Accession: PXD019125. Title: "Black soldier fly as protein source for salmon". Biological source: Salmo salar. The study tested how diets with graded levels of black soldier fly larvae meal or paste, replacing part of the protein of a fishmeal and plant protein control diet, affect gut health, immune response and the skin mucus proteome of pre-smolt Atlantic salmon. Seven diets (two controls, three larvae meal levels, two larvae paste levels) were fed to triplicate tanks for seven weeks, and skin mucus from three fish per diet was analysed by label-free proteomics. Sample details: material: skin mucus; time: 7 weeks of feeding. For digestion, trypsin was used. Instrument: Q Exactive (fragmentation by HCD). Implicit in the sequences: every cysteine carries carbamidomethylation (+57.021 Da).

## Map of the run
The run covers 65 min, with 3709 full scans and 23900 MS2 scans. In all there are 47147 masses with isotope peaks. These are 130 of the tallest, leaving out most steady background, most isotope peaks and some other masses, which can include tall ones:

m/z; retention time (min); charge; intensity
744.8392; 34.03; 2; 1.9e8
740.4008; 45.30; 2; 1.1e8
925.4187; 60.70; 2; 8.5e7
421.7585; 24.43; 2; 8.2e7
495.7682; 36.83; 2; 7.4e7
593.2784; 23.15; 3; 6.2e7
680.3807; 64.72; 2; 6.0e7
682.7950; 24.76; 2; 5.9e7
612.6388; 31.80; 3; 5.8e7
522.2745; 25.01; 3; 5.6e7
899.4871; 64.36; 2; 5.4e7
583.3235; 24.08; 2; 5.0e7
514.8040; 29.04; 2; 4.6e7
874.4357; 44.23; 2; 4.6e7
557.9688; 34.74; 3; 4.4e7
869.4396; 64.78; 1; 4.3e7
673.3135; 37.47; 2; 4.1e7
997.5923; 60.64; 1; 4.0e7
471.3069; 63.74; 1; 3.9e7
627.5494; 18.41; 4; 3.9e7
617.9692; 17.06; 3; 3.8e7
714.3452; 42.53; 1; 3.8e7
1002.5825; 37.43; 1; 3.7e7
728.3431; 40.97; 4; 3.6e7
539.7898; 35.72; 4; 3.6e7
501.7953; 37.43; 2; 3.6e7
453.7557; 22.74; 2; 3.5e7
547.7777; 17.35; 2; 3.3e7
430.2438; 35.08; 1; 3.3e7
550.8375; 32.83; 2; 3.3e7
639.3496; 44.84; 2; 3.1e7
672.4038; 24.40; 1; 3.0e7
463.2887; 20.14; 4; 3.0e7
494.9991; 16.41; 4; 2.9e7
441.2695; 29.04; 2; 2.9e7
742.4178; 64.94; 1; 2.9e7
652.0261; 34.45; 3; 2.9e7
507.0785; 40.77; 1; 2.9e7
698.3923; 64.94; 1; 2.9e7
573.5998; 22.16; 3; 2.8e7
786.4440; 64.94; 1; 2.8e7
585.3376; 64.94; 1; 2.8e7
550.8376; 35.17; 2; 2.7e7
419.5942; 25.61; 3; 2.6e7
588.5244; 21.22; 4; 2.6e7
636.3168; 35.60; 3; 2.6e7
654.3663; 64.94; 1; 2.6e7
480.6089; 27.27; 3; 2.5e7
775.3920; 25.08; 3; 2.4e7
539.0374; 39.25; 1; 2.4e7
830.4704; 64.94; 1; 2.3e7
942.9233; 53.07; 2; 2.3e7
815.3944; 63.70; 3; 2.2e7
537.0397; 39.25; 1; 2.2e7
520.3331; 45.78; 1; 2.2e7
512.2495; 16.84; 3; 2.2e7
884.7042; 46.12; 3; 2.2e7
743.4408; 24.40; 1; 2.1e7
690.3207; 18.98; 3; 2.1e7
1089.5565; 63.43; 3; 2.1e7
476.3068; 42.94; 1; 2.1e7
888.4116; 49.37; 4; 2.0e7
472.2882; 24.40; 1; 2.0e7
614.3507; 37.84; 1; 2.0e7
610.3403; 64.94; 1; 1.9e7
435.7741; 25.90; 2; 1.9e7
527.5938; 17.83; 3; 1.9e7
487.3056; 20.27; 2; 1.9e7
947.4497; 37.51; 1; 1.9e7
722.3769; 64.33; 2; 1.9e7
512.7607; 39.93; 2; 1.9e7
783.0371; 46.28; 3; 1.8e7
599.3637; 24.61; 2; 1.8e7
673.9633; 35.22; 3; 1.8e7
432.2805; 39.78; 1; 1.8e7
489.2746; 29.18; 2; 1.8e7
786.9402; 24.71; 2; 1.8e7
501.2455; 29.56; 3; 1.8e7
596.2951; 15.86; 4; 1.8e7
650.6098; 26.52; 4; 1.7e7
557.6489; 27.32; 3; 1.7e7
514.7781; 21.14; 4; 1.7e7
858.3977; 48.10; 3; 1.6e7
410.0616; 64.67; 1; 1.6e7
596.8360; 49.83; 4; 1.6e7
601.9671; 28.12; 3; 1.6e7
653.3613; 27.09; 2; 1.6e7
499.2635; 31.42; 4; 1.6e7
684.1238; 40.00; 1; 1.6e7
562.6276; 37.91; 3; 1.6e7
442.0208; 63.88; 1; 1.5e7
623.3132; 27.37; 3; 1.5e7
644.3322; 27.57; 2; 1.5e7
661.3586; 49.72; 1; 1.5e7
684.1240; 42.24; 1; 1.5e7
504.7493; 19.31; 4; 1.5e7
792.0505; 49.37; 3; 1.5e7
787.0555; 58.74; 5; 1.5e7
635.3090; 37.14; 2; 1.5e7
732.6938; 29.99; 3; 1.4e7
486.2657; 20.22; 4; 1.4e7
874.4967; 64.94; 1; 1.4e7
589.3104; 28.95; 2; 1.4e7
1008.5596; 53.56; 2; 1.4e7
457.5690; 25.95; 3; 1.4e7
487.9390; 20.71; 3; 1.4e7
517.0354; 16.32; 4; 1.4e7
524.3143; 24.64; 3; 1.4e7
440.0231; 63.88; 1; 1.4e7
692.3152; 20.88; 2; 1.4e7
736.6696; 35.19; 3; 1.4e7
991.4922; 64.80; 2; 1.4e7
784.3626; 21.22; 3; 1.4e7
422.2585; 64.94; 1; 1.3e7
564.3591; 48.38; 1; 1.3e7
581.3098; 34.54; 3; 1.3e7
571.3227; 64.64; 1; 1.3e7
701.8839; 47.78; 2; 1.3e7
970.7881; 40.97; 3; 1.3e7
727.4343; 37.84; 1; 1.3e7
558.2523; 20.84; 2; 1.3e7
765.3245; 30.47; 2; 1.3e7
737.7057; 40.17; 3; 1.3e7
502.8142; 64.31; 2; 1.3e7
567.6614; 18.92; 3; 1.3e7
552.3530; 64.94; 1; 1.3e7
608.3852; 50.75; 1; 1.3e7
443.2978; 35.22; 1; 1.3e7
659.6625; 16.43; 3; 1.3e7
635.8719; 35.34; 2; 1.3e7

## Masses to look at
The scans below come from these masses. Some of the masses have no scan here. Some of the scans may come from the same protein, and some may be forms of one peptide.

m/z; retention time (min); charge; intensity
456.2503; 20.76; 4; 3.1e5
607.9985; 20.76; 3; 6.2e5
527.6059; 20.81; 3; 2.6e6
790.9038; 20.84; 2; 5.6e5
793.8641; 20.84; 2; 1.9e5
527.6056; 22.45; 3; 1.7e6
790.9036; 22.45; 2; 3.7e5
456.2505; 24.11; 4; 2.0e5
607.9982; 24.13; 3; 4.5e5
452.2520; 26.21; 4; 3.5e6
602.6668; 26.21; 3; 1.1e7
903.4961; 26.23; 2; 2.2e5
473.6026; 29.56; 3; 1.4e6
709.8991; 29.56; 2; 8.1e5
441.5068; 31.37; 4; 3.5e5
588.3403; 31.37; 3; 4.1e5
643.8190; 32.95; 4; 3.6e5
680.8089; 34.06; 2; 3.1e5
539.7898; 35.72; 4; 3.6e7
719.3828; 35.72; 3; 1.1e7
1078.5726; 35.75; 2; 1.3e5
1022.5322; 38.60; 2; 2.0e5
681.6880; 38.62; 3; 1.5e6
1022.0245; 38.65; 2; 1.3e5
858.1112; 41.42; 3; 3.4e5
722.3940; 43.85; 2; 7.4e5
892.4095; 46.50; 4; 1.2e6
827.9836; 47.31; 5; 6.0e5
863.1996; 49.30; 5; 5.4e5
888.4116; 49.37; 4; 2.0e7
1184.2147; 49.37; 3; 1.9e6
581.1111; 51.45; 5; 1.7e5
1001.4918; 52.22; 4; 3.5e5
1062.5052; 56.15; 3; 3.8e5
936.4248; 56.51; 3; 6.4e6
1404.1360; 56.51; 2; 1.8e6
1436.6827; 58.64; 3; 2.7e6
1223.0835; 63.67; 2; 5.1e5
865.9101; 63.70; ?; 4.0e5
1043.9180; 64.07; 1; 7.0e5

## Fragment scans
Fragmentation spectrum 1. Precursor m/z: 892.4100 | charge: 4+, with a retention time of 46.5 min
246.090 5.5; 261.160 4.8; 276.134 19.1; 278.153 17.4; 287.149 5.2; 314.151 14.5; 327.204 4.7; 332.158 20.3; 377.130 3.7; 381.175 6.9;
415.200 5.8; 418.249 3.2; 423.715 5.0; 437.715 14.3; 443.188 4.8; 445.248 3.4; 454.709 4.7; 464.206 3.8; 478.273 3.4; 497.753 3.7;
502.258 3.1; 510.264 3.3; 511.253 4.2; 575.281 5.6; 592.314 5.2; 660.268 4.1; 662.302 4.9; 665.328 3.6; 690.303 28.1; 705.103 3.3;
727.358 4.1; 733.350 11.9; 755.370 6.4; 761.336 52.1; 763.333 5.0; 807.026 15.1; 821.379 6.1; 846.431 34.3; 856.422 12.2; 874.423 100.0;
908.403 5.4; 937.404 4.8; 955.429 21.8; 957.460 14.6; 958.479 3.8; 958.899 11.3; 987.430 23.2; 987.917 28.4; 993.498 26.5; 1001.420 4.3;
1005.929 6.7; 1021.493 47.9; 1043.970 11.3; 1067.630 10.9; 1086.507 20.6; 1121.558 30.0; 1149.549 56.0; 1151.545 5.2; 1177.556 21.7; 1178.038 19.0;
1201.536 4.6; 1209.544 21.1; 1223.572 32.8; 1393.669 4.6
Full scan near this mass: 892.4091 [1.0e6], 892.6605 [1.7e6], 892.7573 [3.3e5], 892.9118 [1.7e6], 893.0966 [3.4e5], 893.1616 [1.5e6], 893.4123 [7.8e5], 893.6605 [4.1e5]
Best hit: FRCPEALFQPSFLGM[+15.9949]ESCGIHETTYNSIMK 99%
Annotated peaks: 261.16: int. LF | 276.13: int. FQ | 278.15: y2 | 287.15: b2-NH3 | 314.15: int. PSF-H2O | 332.16: int. PSF | 381.18: b6 2+ | 437.72: b7 2+ | 445.25: int. PSFL | 464.21: b3 | 478.27: y4 | 511.25: b8 2+ | 575.28: b9 2+ | 592.31: y5 | 690.30: b5 | 733.35: a6 | 755.37: y6 | 761.34: b6 | 846.43: a7 | 856.42: y7 | 874.42: b7 | 955.43: b16-NH3 2+ | 957.46: y8 | 958.90: y16 2+ | 987.43: y17 2+ | 993.50: a8 | 1021.49: b8 | 1043.97: y18 2+ | 1086.51: y9 | 1121.56: a9 | 1149.55: b9 | 1209.54: y21 2+ | 1223.57: y10 | 1393.67: y12

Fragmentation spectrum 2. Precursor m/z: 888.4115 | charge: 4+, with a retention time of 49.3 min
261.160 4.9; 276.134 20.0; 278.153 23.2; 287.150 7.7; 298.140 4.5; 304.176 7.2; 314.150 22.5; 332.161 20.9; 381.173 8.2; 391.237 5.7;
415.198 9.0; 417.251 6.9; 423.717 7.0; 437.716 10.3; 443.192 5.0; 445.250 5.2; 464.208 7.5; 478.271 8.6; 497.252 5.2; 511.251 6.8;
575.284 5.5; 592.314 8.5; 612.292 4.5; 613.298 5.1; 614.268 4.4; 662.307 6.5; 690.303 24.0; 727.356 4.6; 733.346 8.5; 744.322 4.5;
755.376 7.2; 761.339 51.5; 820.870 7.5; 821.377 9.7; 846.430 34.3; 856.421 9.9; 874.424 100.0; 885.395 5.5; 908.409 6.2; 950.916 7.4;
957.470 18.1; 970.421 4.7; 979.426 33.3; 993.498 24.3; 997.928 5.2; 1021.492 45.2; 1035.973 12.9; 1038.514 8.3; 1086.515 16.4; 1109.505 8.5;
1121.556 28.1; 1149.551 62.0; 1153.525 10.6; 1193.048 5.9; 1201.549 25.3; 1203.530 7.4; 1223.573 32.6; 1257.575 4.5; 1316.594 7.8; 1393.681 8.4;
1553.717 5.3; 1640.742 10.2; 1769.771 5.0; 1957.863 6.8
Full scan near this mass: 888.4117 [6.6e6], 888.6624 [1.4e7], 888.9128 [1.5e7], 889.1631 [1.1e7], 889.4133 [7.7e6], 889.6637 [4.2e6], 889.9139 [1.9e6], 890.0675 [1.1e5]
Compared with scan 1, the neutral mass is about 15.99 Da lighter. Recurring here: scan 1's y4, y5, y6, y7, y8, y9, y10 and y12. Shifted by that mass, divided by the ion's charge: that scan's y16 2+ to 950.92, y17 2+ to 979.43, y18 2+ to 1035.97, y21 2+ to 1201.55.
Best hit: FRCPEALFQPSFLGMESCGIHETTYNSIMK 99%
Annotated peaks: 261.16: int. LF | 276.13: int. FQ | 278.15: y2 | 287.15: b2-NH3 | 298.14: int. PEA | 304.18: b2 | 314.15: int. PSF-H2O | 332.16: int. PSF | 381.17: b6 2+ | 391.24: y3 | 437.72: b7 2+ | 464.21: b3 | 478.27: y4 | 511.25: b8 2+ | 575.28: b9 2+ | 592.31: y5 | 612.29: y10 2+ | 662.31: a5 | 690.30: b5 | 733.35: a6 | 744.32: b6-NH3 | 755.38: y6 | 761.34: b6 | 820.87: y14 2+ | 821.38: y14 2+ isotope | 846.43: a7 | 856.42: y7 | 874.42: b7 | 885.40: y15 2+ | 950.92: y16 2+ | 957.47: y8 | 970.42: y17-H2O 2+ | 979.43: y17 2+ | 993.50: a8 | 1021.49: b8 | 1035.97: y18 2+ | 1086.52: y9 | 1109.51: y19 2+ | 1121.56: a9 | 1149.55: b9 | 1201.55: y21 2+ | 1223.57: y10 | 1393.68: y12 | 1553.72: y13 | 1640.74: y14 | 1769.77: y15 | 1957.86: y17

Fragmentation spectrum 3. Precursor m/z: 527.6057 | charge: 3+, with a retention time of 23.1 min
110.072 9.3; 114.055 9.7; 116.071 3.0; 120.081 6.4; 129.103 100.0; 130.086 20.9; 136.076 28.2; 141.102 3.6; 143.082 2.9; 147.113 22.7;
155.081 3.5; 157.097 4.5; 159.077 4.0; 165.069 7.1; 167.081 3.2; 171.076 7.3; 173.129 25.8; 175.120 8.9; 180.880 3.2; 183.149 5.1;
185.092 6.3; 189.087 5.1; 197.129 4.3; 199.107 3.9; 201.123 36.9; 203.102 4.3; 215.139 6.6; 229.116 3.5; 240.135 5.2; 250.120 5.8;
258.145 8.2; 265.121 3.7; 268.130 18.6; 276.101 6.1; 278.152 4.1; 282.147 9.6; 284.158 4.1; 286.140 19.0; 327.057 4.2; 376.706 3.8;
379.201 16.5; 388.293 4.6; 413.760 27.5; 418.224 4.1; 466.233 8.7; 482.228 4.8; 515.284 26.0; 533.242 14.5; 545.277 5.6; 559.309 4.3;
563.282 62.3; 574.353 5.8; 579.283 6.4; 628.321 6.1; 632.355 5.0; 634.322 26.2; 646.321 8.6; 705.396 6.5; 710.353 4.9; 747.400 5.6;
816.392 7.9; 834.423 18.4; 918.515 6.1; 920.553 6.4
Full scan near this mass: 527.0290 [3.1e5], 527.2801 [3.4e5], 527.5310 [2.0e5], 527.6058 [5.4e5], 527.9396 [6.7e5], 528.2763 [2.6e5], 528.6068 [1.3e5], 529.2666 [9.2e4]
Best hit: M[+15.9949]QKEITSLAPSTMK 99%
Annotated peaks: 129.10: y1-H2O | 130.09: y1-NH3 | 147.11: y1 | 268.13: int. PST-H2O | 276.10: b2 | 278.15: y2 | 282.15: y5 2+ | 286.14: int. PST | 379.20: y3 | 466.23: y4 | 533.24: b4 | 545.28: y5-H2O | 563.28: y5 | 634.32: y6 | 646.32: b5 | 747.40: y7 | 816.39: b7-H2O

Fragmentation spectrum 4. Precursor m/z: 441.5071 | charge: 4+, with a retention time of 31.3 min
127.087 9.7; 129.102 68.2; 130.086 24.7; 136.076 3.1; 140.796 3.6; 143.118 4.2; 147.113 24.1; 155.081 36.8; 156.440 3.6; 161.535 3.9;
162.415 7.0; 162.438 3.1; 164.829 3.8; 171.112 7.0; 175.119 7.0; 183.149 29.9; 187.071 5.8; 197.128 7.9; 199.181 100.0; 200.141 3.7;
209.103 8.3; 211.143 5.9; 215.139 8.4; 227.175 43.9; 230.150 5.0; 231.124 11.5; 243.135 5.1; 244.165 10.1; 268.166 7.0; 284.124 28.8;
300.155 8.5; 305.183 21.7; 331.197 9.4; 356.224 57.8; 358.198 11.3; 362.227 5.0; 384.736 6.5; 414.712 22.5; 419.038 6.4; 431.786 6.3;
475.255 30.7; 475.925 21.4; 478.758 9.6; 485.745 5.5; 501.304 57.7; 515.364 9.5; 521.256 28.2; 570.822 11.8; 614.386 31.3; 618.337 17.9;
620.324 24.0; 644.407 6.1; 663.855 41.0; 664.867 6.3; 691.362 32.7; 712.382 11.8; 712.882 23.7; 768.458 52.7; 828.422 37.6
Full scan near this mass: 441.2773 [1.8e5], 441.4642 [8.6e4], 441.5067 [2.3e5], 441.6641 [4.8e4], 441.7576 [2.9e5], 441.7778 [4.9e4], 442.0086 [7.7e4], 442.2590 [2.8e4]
Best hit: LLLPGELAKHAVSEGTK 99%
Annotated peaks: 127.09: int. PG-CO | 129.10: y1-H2O | 130.09: y1-NH3 | 143.12: int. AV-CO | 147.11: y1 | 155.08: int. PG | 171.11: int. AV | 183.15: int. LP-CO | 187.07: int. GE | 199.18: a2 | 200.14: int. AK | 209.10: y4-NH3 2+ | 211.14: int. LP | 215.14: int. EL-CO | 227.18: b2 | 230.15: y2-H2O | 243.14: int. EL | 268.17: int. LPG | 284.12: int. PGE | 300.16: int. GEL | 305.18: y3 | 414.71: y8 2+ | 475.26: y14 3+ | 478.76: y9 2+ | 521.26: y5 | 570.82: y11 2+ | 620.32: y6 | 663.86: y13 2+ | 691.36: y7 | 712.38: y14 2+ | 828.42: y8

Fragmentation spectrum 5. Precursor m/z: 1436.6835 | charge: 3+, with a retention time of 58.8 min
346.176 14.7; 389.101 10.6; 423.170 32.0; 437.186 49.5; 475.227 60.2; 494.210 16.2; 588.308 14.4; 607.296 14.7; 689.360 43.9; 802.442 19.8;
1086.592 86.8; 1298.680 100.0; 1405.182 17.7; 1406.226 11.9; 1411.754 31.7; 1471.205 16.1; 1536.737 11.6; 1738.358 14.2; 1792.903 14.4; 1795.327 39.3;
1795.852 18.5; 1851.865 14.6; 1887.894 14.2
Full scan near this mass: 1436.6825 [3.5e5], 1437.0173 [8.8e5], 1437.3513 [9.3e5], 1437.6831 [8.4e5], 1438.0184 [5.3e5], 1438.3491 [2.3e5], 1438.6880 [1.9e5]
Best hit: LCYVALDFEQEMGTAASSSSLEKSYELPDGQVITIGNER 65%; or LCYVALDFENEMATAASSSSLEKSYELPDGQVITIGNER 25%
The evidence is split between these peptides.
Annotated peaks for the first candidate: 423.17: int. CYV | 437.19: b3 | 475.23: y4 | 494.21: int. CYVA | 588.31: y5 | 607.30: b5 | 689.36: y6 | 802.44: y7 | 1086.59: y10 | 1298.68: y12 | 1411.75: y13 | 1851.87: b34-H2O 2+

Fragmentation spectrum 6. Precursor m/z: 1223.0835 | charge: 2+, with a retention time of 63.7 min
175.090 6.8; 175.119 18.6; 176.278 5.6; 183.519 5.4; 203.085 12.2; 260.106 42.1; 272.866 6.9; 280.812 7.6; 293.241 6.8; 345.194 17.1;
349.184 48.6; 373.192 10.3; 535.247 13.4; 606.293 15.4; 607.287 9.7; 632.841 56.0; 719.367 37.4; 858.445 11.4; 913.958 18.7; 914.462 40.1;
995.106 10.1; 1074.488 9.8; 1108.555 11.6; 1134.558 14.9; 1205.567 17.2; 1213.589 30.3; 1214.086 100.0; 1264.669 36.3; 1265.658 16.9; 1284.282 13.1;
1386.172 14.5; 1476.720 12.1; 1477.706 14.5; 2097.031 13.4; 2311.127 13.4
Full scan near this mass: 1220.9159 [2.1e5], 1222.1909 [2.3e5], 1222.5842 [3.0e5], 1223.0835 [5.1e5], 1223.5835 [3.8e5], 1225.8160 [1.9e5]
Best hit: AMGIMN[+0.9840]SFVNDIFERIAGESSR 60%; or AMGIMNSFVNDIFERIAGESSR as its M+1 isotope 30%
The 1 Da shift has two readings: isotope or deamidation.
Annotated peaks for the first candidate: 175.09: a2 | 175.12: y1 | 203.09: b2 | 260.11: b3 | 345.19: a4 | 349.18: y3 | 373.19: b4 | 535.25: y5 | 606.29: y6 | 632.84: y11 2+ | 719.37: y7 | 858.45: y8-NH3 | 913.96: y16 2+ | 914.46: y16 2+ isotope | 1134.56: y10-NH3 | 1214.09: precursor-H2O 2+ | 1264.67: y11 | 1476.72: y13-NH3

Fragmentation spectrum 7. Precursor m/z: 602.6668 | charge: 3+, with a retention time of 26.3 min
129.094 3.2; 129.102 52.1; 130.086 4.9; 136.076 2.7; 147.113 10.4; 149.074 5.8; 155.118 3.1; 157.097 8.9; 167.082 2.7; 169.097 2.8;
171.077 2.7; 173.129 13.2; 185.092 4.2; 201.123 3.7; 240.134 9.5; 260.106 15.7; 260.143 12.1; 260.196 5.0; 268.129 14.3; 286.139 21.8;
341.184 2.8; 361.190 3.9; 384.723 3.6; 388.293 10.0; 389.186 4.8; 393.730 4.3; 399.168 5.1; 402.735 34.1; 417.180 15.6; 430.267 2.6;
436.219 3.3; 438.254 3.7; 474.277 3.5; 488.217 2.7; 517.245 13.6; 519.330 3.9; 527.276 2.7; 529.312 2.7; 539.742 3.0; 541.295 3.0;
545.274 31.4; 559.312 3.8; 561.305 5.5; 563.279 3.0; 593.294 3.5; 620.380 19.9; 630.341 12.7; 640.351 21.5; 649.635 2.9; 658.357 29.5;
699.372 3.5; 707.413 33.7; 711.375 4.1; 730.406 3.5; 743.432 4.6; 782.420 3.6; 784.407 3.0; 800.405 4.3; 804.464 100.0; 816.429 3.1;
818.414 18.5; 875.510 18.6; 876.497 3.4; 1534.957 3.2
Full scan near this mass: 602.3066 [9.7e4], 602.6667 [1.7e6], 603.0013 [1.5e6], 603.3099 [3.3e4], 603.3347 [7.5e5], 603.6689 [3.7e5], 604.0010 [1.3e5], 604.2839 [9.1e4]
Best hit: MQKEITSLAPSTMKIK 99%
Annotated peaks: 129.10: y1-H2O | 130.09: y1-NH3 | 147.11: y1 | 157.10: int. PS-CO | 167.08: int. PS-H2O | 169.10: int. AP | 173.13: int. SL-CO | 185.09: int. PS | 201.12: int. SL | 260.11: b2 | 260.14: int. MK | 260.20: y2 | 268.13: int. PST-H2O | 286.14: int. PST | 361.19: int. TMK | 388.29: y3 | 393.73: y7-H2O 2+ | 402.74: y7 2+ | 417.18: int. PSTM | 438.25: y8 2+ | 474.28: int. TMKI | 517.25: b4 | 519.33: y4 | 529.31: y10-H2O 2+ | 541.30: b10-H2O 2+ | 545.27: int. PSTMK | 620.38: y5 | 658.36: int. PSTMKI | 707.41: y6 | 800.41: b7-H2O | 804.46: y7 | 818.41: b7 | 875.51: y8

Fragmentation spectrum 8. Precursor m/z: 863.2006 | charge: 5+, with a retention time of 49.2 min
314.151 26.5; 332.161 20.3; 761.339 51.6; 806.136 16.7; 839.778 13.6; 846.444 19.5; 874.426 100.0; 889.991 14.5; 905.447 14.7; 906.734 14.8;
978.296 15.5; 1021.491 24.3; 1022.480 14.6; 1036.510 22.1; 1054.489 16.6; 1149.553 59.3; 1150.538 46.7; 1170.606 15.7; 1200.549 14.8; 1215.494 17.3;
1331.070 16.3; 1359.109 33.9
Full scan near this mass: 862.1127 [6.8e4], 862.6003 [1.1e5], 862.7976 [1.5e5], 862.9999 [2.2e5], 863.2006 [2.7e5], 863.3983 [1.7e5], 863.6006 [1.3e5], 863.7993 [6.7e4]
Best hit: FRCPEALFQPSFLGMESCGIHETTYNSIMKCDVDIR as its M+3 isotope 45%; or FRCPEALFQPSFLGM[+15.9949]ESCGIHETTFNSIMKCDVDIR as its M+3 isotope 15%; or anything else 40%
The evidence is split between these peptides.
Annotated peaks for the first candidate: 314.15: int. PSF-H2O | 332.16: int. PSF | 761.34: b6 | 874.43: b7 | 905.45: y7 | 1021.49: b8 | 1149.55: b9

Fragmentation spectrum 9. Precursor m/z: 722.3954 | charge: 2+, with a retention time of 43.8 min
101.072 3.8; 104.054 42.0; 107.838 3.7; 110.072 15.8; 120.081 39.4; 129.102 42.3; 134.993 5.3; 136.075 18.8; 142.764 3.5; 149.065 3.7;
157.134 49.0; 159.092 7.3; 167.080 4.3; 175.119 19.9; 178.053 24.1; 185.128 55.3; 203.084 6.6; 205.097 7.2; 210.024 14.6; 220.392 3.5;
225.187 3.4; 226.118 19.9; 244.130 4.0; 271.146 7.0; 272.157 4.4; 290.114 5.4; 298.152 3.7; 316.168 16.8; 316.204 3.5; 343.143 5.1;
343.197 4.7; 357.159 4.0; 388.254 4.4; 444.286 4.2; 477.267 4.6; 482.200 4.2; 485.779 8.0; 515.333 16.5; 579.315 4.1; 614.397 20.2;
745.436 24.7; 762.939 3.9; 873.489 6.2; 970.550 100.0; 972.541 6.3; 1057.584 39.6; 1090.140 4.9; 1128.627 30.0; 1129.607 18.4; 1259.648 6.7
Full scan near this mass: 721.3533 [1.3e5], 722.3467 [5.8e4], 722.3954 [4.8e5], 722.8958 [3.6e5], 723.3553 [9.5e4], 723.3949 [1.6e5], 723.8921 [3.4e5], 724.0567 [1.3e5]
Best hit: ALMASPQMVAAVVR 99%
Annotated peaks: 101.07: immonium Q | 104.05: immonium M | 157.13: a2 | 175.12: y1 | 185.13: b2 | 203.08: int. MA | 226.12: int. PQ | 290.11: int. MAS | 316.17: b3 | 357.16: int. PQM | 444.29: y4 | 477.27: y9-NH3 2+ | 485.78: y9 2+ | 515.33: y5 | 614.40: y6 | 745.44: y7 | 873.49: y8 | 970.55: y9 | 1057.58: y10 | 1128.63: y11 | 1259.65: y12

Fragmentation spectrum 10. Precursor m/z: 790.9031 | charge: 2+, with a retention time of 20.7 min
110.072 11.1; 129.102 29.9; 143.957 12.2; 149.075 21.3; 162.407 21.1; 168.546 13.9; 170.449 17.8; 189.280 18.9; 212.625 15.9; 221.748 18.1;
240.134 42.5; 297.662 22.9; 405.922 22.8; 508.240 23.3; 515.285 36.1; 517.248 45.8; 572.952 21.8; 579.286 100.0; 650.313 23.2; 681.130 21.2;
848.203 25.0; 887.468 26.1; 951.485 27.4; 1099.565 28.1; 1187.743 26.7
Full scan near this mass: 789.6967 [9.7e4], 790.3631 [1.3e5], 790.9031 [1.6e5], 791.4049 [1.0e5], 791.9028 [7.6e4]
Compared with scan 7, the neutral mass is about 225.19 Da lighter. Shared peaks include that scan's b4. Moved by the same mass: scan 7's y7 to 579.29 (y5 here), y8 to 650.31 (y6 here).
Best hit: MQKEITSLAPSTM[+15.9949]K 90%
Annotated peaks: 129.10: y1-H2O | 515.29: y5-CH4SO | 517.25: b4 | 579.29: y5 | 650.31: y6 | 951.49: y9 | 1099.57: b10

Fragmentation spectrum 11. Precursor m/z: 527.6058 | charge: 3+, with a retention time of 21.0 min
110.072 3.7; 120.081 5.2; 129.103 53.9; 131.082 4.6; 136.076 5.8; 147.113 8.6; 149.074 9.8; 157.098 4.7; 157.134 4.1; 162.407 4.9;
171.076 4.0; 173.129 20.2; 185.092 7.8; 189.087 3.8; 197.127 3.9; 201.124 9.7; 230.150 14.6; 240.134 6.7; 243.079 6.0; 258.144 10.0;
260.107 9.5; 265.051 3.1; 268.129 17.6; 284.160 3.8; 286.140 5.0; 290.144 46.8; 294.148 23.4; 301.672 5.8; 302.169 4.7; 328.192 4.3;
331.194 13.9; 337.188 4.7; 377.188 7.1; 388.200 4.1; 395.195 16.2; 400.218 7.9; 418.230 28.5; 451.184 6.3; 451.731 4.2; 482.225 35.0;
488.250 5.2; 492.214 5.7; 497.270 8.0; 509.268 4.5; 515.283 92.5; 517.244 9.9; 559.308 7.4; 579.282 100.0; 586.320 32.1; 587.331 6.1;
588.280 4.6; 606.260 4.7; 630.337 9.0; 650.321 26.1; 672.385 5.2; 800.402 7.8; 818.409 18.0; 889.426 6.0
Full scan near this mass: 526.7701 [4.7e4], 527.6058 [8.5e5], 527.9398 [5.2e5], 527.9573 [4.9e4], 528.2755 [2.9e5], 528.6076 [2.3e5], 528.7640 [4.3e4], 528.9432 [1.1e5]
The same neutral mass as scan 10, at another charge and at about the same time. Recurring here: scan 10's b4, y5 and y6.
Best hit: MQKEITSLAPSTM[+15.9949]K 99%
Annotated peaks: 129.10: y1-H2O | 147.11: y1 | 157.10: int. PS-CO | 171.08: int. TS-H2O | 173.13: int. SL-CO | 185.09: int. PS | 189.09: int. TS | 201.12: int. SL | 230.15: y2-CH4SO | 243.08: b2-NH3 | 258.14: y5-CH4SO 2+ | 260.11: b2 | 268.13: int. PST-H2O | 284.16: int. ITS-H2O | 286.14: int. PST | 290.14: y5 2+ | 294.15: y2 | 302.17: int. ITS | 377.19: y3-H2O | 388.20: b3 | 395.20: y3 | 418.23: y4-CH4SO | 482.23: y4 | 515.28: y5-CH4SO | 517.24: b4 | 579.28: y5 | 586.32: y6-CH4SO | 650.32: y6 | 800.40: b7-H2O | 818.41: b7

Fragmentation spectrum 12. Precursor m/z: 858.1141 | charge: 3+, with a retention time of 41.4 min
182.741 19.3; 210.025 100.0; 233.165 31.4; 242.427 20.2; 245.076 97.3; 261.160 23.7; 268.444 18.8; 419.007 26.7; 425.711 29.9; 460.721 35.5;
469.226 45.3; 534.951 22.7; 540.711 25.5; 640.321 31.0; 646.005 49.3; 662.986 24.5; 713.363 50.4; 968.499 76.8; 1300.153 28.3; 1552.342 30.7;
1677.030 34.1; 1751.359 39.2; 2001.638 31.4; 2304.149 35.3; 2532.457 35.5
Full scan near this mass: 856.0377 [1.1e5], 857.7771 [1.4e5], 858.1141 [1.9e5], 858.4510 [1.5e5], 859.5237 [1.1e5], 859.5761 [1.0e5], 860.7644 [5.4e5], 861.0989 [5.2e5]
Best hit: RAELENHSLFVTKPGGGAAIFLED as its M+1 isotope 60%; or anything else 40%
Annotated peaks: 245.08: y2-H2O | 425.71: b7 2+ | 460.72: b8-NH3 2+ | 469.23: b8 2+ | 640.32: b11-NH3 2+ | 713.36: b6 | 968.50: b19 2+

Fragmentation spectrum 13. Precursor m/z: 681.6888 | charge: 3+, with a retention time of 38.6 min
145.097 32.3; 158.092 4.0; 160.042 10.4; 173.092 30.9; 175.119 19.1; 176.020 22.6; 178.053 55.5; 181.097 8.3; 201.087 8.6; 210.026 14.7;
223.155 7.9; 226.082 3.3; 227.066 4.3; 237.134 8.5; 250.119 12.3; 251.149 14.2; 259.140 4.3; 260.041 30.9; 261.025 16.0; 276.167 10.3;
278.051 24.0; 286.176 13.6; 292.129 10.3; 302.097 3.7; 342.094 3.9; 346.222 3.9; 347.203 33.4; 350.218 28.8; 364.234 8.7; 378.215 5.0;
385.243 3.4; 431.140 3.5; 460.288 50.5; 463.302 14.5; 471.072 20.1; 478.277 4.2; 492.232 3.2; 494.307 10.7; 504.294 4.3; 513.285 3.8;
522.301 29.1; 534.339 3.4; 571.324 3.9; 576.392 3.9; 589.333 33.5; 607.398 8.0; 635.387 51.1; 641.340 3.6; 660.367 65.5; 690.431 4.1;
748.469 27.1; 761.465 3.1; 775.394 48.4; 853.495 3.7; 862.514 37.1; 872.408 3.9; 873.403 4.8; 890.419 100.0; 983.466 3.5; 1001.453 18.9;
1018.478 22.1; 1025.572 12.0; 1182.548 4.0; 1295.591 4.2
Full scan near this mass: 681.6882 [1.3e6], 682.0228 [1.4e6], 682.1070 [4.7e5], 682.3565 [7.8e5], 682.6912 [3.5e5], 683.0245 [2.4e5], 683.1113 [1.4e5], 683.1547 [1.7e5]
Best hit: TAIVHLINYQDDAELATR 99%
Annotated peaks: 145.10: a2 | 158.09: y1-NH3 | 173.09: b2 | 175.12: y1 | 201.09: int. AE | 223.16: int. HL-CO | 237.13: int. VH | 251.15: int. HL | 259.14: y2-NH3 | 276.17: y2 | 286.18: b3 | 292.13: int. YQ | 302.10: int. DDA | 347.20: y3 | 350.22: int. IVH | 364.23: int. HLI | 385.24: b4 | 431.14: int. DDAE | 460.29: y4 | 463.30: int. IVHL | 478.28: int. HLIN | 494.31: a5 | 504.29: b5-H2O | 522.30: b5 | 571.32: y5-H2O | 589.33: y5 | 635.39: b6 | 660.37: y6 | 748.47: b7 | 775.39: y7 | 862.51: b8 | 872.41: y8-H2O | 890.42: y8 | 1001.45: y9-NH3 | 1018.48: y9 | 1025.57: b9 | 1295.59: y11

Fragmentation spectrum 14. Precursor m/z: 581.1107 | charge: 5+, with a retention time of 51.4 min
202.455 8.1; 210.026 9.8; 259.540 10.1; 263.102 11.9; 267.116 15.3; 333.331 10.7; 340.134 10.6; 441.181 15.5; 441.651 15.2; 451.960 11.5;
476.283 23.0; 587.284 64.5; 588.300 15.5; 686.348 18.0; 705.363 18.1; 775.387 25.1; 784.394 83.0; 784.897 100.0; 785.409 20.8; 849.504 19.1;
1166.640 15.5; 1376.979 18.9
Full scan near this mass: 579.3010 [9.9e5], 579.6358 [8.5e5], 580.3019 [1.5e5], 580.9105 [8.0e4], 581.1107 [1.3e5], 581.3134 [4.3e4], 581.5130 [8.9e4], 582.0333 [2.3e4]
Best hit: no confident match

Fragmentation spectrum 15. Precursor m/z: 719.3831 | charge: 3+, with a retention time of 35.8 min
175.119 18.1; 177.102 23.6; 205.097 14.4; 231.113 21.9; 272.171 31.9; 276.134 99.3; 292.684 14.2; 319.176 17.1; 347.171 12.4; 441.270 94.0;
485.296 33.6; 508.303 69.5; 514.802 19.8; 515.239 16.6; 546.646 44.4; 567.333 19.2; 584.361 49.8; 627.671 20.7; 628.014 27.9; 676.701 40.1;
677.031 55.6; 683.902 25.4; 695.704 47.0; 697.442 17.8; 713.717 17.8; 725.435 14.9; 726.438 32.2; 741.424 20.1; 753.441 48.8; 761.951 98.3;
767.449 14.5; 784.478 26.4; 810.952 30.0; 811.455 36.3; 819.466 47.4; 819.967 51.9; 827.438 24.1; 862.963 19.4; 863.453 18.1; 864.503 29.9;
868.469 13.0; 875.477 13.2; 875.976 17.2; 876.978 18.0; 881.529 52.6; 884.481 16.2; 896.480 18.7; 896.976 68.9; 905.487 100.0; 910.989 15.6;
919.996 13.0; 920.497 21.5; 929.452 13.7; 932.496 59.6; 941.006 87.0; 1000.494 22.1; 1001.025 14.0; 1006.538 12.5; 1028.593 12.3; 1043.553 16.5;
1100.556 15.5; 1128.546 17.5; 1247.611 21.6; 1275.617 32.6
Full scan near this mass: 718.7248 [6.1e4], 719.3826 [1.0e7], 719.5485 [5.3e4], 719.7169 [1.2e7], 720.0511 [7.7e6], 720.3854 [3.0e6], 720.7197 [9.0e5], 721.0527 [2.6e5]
Best hit: AGFAGDDAPRAVFPSIVGRPR 99%
Annotated peaks: 175.12: y1 | 177.10: int. GF-CO | 205.10: int. GF | 272.17: y2 | 276.13: b3 | 292.68: y5 2+ | 319.18: a4 | 347.17: b4 | 441.27: y8 2+ | 485.30: y4 | 514.80: y9 2+ | 515.24: b11 2+ | 567.33: y5-NH3 | 584.36: y5 | 627.67: y18 3+ | 676.70: y19 3+ | 677.03: y19 3+ isotope | 695.70: y20 3+ | 697.44: y6 | 726.44: y13 2+ | 753.44: y14-NH3 2+ | 761.95: y14 2+ | 767.45: y7-NH3 | 784.48: y7 | 810.95: y15-NH3 2+ | 811.46: y15-NH3 2+ isotope | 819.47: y15 2+ | 819.97: y15 2+ isotope | 864.50: y8-NH3 | 868.47: y16-NH3 2+ | 876.98: y16 2+ | 881.53: y8 | 896.48: y17-H2O 2+ | 896.98: y17-NH3 2+ | 905.49: y17 2+ | 932.50: y18-NH3 2+ | 941.01: y18 2+ | 1028.59: y9 | 1128.55: b12 | 1247.61: a13 | 1275.62: b13

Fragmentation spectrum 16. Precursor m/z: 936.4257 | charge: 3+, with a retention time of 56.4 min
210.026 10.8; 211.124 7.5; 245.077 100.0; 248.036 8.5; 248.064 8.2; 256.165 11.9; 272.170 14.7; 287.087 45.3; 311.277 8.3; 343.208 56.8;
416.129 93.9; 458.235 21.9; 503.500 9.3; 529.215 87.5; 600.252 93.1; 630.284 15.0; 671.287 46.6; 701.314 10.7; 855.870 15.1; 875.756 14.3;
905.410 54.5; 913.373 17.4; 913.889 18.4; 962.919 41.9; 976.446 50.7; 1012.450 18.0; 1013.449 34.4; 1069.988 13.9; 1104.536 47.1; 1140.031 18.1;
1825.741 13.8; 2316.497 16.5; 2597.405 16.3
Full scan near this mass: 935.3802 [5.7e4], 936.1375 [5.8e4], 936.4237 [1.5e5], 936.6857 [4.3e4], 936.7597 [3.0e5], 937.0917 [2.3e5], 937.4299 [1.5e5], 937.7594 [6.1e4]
Best hit: [+42.0106]-EDEIAALVVDNGSGMCKAGFAGDDAPR 99%
Annotated peaks: 245.08: int. DE | 256.17: int. IAA | 272.17: y2 | 287.09: b2 | 343.21: y3 | 416.13: b3 | 458.24: y4 | 529.22: b4 | 600.25: b5 | 630.28: y6 | 671.29: b6 | 701.31: y7 | 855.87: y17 2+ | 905.41: y9 | 962.92: y19 2+ | 976.45: y10 | 1012.45: y20 2+ | 1104.54: y11 | 1140.03: y23 2+ | 1825.74: y18

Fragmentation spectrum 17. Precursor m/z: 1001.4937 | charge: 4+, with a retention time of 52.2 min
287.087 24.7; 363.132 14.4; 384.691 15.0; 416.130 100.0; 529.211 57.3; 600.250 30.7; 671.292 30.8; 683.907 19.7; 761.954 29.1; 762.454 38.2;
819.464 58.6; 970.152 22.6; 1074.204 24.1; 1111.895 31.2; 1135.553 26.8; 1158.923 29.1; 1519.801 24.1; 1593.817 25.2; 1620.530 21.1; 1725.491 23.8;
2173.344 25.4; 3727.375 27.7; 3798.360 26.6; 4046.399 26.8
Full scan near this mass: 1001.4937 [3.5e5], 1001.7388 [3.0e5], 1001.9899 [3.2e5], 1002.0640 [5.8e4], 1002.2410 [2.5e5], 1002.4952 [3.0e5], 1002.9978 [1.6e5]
Against scan 16, this peptide measures about 1195.69 Da heavier. Recurring here: that scan's b2, b3, b4, b5 and b6.
Best hit: [+42.0106]-EDEIAALVVDNGSGM[+15.9949]CKAGFAGDDAPRAVFPSIVGRPR 60%; or anything else 40%
Annotated peaks: 287.09: b2 | 416.13: b3 | 529.21: b4 | 600.25: b5 | 671.29: b6 | 761.95: y14 2+ | 762.45: y14 2+ isotope | 819.46: y15 2+ | 1158.92: y34 3+

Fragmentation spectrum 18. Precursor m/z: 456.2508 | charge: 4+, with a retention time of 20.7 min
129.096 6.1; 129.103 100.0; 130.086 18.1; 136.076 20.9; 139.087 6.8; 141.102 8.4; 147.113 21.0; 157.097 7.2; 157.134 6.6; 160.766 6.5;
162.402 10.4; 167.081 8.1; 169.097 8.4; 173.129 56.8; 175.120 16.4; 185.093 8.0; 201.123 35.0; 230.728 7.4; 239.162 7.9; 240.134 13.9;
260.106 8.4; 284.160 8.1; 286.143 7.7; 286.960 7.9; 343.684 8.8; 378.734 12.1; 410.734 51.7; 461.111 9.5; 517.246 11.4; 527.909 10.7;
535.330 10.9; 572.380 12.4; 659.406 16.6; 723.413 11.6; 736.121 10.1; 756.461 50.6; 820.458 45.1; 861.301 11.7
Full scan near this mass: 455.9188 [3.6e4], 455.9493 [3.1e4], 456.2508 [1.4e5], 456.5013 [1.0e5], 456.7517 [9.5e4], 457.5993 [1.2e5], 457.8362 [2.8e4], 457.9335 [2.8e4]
Compared with scan 7, the neutral mass is about 16.00 Da heavier. Recurring here: scan 7's b2, b4 and y1. Moved by the same mass, divided by the ion's charge: that scan's y4 to 535.33, y6 to 723.41, y7 to 820.46, y7 2+ to 410.73.
Best hit: MQKEITSLAPSTM[+15.9949]KIK 90%
Annotated peaks: 129.10: y1-H2O | 130.09: y1-NH3 | 147.11: y1 | 260.11: b2 | 286.14: int. PST | 378.73: y7-CH4SO 2+ | 410.73: y7 2+ | 517.25: b4 | 535.33: y4 | 572.38: y5-CH4SO | 659.41: y6-CH4SO | 723.41: y6 | 756.46: y7-CH4SO | 820.46: y7

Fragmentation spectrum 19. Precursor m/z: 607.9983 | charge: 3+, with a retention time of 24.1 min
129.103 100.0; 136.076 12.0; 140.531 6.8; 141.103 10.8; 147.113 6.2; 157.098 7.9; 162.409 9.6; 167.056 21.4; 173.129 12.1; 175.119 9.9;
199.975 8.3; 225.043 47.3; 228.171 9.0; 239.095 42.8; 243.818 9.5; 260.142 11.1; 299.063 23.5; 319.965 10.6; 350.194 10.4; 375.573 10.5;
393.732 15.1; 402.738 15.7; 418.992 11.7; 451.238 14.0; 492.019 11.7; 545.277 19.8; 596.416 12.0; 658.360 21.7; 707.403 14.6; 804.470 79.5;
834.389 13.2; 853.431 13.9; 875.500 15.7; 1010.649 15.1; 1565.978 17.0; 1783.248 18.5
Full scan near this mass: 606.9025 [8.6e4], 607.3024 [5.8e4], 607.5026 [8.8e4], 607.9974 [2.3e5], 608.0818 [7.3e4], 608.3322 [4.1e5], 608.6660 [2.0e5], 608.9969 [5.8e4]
Relative to scan 7, the neutral mass is about 15.99 Da heavier. The peaks in common include that scan's y1, y6, y7, y7 2+ and y8.
Best hit: M[+15.9949]QKEITSLAPSTMKIK 90%
Annotated peaks: 129.10: y1-H2O | 147.11: y1 | 393.73: y7-H2O 2+ | 402.74: y7 2+ | 545.28: int. PSTMK | 658.36: int. PSTMKI | 707.40: y6 | 804.47: y7 | 834.39: b7 | 875.50: y8

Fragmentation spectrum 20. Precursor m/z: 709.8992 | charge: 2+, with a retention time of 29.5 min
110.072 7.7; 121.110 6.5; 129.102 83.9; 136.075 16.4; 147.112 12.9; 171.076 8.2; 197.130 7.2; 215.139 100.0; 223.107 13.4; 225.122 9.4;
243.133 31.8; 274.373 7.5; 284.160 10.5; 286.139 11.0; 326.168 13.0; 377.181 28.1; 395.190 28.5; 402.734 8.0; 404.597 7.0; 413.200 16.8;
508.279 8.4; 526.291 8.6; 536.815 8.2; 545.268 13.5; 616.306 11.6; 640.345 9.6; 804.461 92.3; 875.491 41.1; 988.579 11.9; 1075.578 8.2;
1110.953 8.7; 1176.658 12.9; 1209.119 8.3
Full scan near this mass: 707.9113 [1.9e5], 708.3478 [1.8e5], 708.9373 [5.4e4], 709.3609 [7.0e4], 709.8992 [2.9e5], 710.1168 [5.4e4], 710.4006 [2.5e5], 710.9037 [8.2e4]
Relative to scan 7, the neutral mass is about 387.19 Da lighter. Recurring here: that scan's y1, y7, y7 2+ and y8.
Best hit: EITSLAPSTMKIK 90%
Annotated peaks: 129.10: y1-H2O | 147.11: y1 | 215.14: a2 | 225.12: b2-H2O | 243.13: b2 | 286.14: int. PST | 326.17: b3-H2O | 402.73: y7 2+ | 413.20: b4-H2O | 526.29: b5-H2O | 545.27: int. PSTMK | 804.46: y7 | 875.49: y8 | 988.58: y9 | 1176.66: y11

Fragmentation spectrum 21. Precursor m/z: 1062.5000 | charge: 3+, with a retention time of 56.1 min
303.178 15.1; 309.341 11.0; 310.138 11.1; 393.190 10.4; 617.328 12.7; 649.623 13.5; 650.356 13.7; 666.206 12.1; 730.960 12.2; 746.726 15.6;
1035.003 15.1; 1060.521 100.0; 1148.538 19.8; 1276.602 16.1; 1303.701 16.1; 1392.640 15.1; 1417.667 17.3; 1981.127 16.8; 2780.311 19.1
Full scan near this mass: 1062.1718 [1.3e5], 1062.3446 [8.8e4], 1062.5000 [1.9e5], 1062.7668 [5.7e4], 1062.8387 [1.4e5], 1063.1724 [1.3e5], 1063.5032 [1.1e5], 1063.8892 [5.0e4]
Best hit: AAMFPETVMEGTTILSTQTDPSQMTNVQR as its M+1 isotope 45%; or AAMFPETVMEGTTILSTQ[+0.9840]TDPSQMTNVQR 15%; or anything else 40%
The 1 Da shift has two readings: isotope or deamidation.
Annotated peaks for the first candidate: 303.18: y2 | 617.33: y5 | 1060.52: y9 | 1276.60: y11

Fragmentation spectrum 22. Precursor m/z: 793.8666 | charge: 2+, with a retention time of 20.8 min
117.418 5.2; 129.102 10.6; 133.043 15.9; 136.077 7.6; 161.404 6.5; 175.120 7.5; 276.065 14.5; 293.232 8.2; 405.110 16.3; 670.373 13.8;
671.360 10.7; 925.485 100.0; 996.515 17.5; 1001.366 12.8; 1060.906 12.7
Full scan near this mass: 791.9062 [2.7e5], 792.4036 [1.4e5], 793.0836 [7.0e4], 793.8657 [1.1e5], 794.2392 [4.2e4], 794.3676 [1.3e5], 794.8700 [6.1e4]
Best hit: SVCDEAPSAPNGVQR 90%
Annotated peaks: 133.04: immonium C(cam) | 175.12: y1 | 276.07: int. CD | 405.11: int. CDE | 670.37: y6 | 925.49: y9 | 996.52: y10

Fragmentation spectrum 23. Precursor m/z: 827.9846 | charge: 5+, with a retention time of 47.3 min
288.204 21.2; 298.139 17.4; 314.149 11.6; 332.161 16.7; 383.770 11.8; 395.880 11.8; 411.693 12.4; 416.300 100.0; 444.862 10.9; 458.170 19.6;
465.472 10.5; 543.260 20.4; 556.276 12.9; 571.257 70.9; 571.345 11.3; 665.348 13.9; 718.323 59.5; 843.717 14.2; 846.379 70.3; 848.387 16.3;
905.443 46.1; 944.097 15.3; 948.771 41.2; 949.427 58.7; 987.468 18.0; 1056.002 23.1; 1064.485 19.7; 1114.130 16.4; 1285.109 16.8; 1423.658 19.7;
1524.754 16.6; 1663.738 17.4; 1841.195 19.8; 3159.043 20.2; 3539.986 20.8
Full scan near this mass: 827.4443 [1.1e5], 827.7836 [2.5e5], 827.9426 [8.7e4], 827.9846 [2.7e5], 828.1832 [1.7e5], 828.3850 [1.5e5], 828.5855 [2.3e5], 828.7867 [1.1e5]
Best hit: CPEALFQPSFLGMESCGIHETTYN[+0.9840]SIMKCDVDIRK as its M+1 isotope 35%; or CPEALFQPSFLGMESCGIHETTYNSIMKCDVDIRK as its M+2 isotope 15%; or CPEALFQPSFLGM[+15.9949]ESCGIHETTFNSIMKCDVDIRK as its M+2 isotope 5%; or anything else 45%
Annotated peaks for the first candidate: 298.14: int. PEA | 314.15: int. PSF-H2O | 332.16: int. PSF | 416.30: y3 | 458.17: b4 | 543.26: a5 | 571.26: b5 | 718.32: b6 | 846.38: b7 | 905.44: y7 | 987.47: y16 2+ | 1056.00: y17 2+

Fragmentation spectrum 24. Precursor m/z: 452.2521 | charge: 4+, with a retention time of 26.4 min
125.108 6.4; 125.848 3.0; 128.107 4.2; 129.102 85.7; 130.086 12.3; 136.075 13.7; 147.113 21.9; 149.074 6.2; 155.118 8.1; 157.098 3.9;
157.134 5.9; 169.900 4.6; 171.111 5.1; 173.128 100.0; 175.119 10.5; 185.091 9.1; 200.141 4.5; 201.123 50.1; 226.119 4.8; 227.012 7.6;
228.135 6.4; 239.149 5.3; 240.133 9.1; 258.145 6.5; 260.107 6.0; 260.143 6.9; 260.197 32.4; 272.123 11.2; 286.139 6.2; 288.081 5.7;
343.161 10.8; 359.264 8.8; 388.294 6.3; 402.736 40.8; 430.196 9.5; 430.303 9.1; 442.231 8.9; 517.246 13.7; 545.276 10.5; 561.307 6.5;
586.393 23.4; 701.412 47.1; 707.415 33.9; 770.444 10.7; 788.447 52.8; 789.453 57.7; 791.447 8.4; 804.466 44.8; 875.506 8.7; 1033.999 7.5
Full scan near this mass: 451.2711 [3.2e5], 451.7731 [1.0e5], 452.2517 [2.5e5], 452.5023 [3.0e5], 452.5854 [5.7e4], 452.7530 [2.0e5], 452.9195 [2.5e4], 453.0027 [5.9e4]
The same neutral mass as scan 7, at another charge and at about the same time. Shared peaks include scan 7's b4, y1, y2, y3, y6, y7, y7 2+ and y8.
Best hit: MQKEITSLAPSTMKIK 99%
Annotated peaks: 129.10: y1-H2O | 130.09: y1-NH3 | 147.11: y1 | 260.11: b2 | 260.20: y2 | 286.14: int. PST | 388.29: y3 | 402.74: y7 2+ | 517.25: b4 | 545.28: int. PSTMK | 707.42: y6 | 804.47: y7 | 875.51: y8

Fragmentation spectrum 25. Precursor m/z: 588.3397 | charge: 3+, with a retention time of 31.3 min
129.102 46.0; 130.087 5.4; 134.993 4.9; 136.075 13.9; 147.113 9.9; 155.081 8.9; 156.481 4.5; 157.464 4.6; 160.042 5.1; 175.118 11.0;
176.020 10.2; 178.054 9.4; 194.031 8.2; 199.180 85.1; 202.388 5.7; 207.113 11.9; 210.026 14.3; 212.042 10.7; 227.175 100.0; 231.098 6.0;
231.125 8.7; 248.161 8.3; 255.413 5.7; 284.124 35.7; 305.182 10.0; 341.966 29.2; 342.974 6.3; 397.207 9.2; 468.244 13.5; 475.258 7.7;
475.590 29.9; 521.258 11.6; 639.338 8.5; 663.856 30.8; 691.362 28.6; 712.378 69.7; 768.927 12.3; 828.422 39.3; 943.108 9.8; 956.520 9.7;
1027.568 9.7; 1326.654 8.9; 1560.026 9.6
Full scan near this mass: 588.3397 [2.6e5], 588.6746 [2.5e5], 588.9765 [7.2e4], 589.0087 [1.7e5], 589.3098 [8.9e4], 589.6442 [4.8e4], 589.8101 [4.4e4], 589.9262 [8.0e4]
Same neutral mass as scan 4, at another charge and at about the same time. Shared peaks include scan 4's y1, y3, y5, y7, y8, y13 2+, y14 2+ and y14 3+.
Best hit: LLLPGELAKHAVSEGTK 99%
Annotated peaks: 129.10: y1-H2O | 130.09: y1-NH3 | 147.11: y1 | 155.08: int. PG | 199.18: a2 | 227.18: b2 | 248.16: y2 | 284.12: int. PGE | 305.18: y3 | 397.21: int. LPGE | 468.24: int. PGELA | 475.26: y14 3+ | 521.26: y5 | 663.86: y13 2+ | 691.36: y7 | 712.38: y14 2+ | 768.93: y15 2+ | 828.42: y8 | 956.52: y9 | 1027.57: y10

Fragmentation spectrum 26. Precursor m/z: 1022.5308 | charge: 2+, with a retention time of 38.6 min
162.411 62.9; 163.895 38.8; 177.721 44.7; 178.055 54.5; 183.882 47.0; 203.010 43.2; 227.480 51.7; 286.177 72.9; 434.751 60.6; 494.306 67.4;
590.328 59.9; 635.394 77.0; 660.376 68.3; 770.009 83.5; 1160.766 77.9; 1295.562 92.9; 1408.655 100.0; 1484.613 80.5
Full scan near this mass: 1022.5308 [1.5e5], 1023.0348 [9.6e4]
Best hit: TAIVHLINYQDDAELATR as its M+1 isotope 50%; or anything else 50%
Annotated peaks: 286.18: b3 | 635.39: b6 | 660.38: y6 | 1295.56: y11 | 1408.66: y12

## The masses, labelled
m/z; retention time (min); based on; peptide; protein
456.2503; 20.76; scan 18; MQKEITSLAPSTM[+15.9949]KIK; actb
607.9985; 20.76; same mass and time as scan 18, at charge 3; MQKEITSLAPSTM[+15.9949]KIK; actb
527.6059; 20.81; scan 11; MQKEITSLAPSTM[+15.9949]K; actb
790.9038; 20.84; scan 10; MQKEITSLAPSTM[+15.9949]K; actb
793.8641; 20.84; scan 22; SVCDEAPSAPNGVQR; GALK2
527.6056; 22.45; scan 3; M[+15.9949]QKEITSLAPSTMK; actb
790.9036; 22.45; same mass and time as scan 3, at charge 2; M[+15.9949]QKEITSLAPSTMK; actb
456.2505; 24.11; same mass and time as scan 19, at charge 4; M[+15.9949]QKEITSLAPSTMKIK; actb
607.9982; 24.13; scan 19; M[+15.9949]QKEITSLAPSTMKIK; actb
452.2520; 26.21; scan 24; MQKEITSLAPSTMKIK; actb
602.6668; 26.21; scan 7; MQKEITSLAPSTMKIK; actb
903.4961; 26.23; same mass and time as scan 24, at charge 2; MQKEITSLAPSTMKIK; actb
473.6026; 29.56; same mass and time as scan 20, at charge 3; EITSLAPSTMKIK; actb
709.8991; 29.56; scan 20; EITSLAPSTMKIK; actb
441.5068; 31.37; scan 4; LLLPGELAKHAVSEGTK; Histone H2B (A0ABM3CL84)
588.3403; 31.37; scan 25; LLLPGELAKHAVSEGTK; Histone H2B (A0ABM3CL84)
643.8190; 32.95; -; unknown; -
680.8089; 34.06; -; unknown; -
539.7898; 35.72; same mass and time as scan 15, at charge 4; AGFAGDDAPRAVFPSIVGRPR; actb
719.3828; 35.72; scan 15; AGFAGDDAPRAVFPSIVGRPR; actb
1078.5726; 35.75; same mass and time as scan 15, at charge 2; AGFAGDDAPRAVFPSIVGRPR; actb
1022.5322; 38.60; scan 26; TAIVHLINYQDDAELATR as its M+1 isotope (uncertain); PLAK, if the peptide is right
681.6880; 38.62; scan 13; TAIVHLINYQDDAELATR; PLAK
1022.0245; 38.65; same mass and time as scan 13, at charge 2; TAIVHLINYQDDAELATR; PLAK
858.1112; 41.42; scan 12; RAELENHSLFVTKPGGGAAIFLED as its M+1 isotope (uncertain); GALK2, if the peptide is right
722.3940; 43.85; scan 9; ALMASPQMVAAVVR; PLAK
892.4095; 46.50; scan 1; FRCPEALFQPSFLGM[+15.9949]ESCGIHETTYNSIMK; actb
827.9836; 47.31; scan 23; CPEALFQPSFLGMESCGIHETTYN[+0.9840]SIMKCDVDIRK as its M+1 isotope (only a guess); actb, if the peptide is right
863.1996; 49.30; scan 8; FRCPEALFQPSFLGMESCGIHETTYNSIMKCDVDIR as its M+3 isotope (only a guess); actb, if the peptide is right
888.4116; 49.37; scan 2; FRCPEALFQPSFLGMESCGIHETTYNSIMK; actb
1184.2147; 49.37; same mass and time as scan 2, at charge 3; FRCPEALFQPSFLGMESCGIHETTYNSIMK; actb
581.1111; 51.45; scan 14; unknown; -
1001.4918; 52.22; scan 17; [+42.0106]-EDEIAALVVDNGSGM[+15.9949]CKAGFAGDDAPRAVFPSIVGRPR (uncertain); actb, if the peptide is right
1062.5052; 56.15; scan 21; AAMFPETVMEGTTILSTQTDPSQMTNVQR as its M+1 isotope (only a guess); PLAK, if the peptide is right
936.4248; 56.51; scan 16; [+42.0106]-EDEIAALVVDNGSGMCKAGFAGDDAPR; actb
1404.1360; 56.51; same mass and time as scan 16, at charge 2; [+42.0106]-EDEIAALVVDNGSGMCKAGFAGDDAPR; actb
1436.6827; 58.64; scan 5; LCYVALDFEQEMGTAASSSSLEKSYELPDGQVITIGNER (uncertain); actb, if the peptide is right
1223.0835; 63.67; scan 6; AMGIMN[+0.9840]SFVNDIFERIAGESSR (uncertain); Histone H2B (A0ABM3CL84)
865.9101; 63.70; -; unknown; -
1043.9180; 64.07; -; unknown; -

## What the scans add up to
- Scans 1, 2, 3, 7, 10, 11, 15, 16, 18, 19, 20 and 24: 6 peptides of Actin, cytoplasmic 1 (actb, O42161). These scans cover residues 2-39, 255-284 and 313-328 of its 375 residues. Scans 5, 8, 17 and 23 may belong here too.
- Scans 4, 6 and 25: 2 peptides of Histone H2B (LOC123725501, A0ABM3CL84). These scans cover residues 57-78 and 99-115 of its 124 residues.
- Scans 9 and 13: 2 peptides of Junction plakoglobin (PLAK, B5X4L1). These scans cover residues 115-132 and 168-181 of its 734 residues. Scans 21 and 26 may belong here too.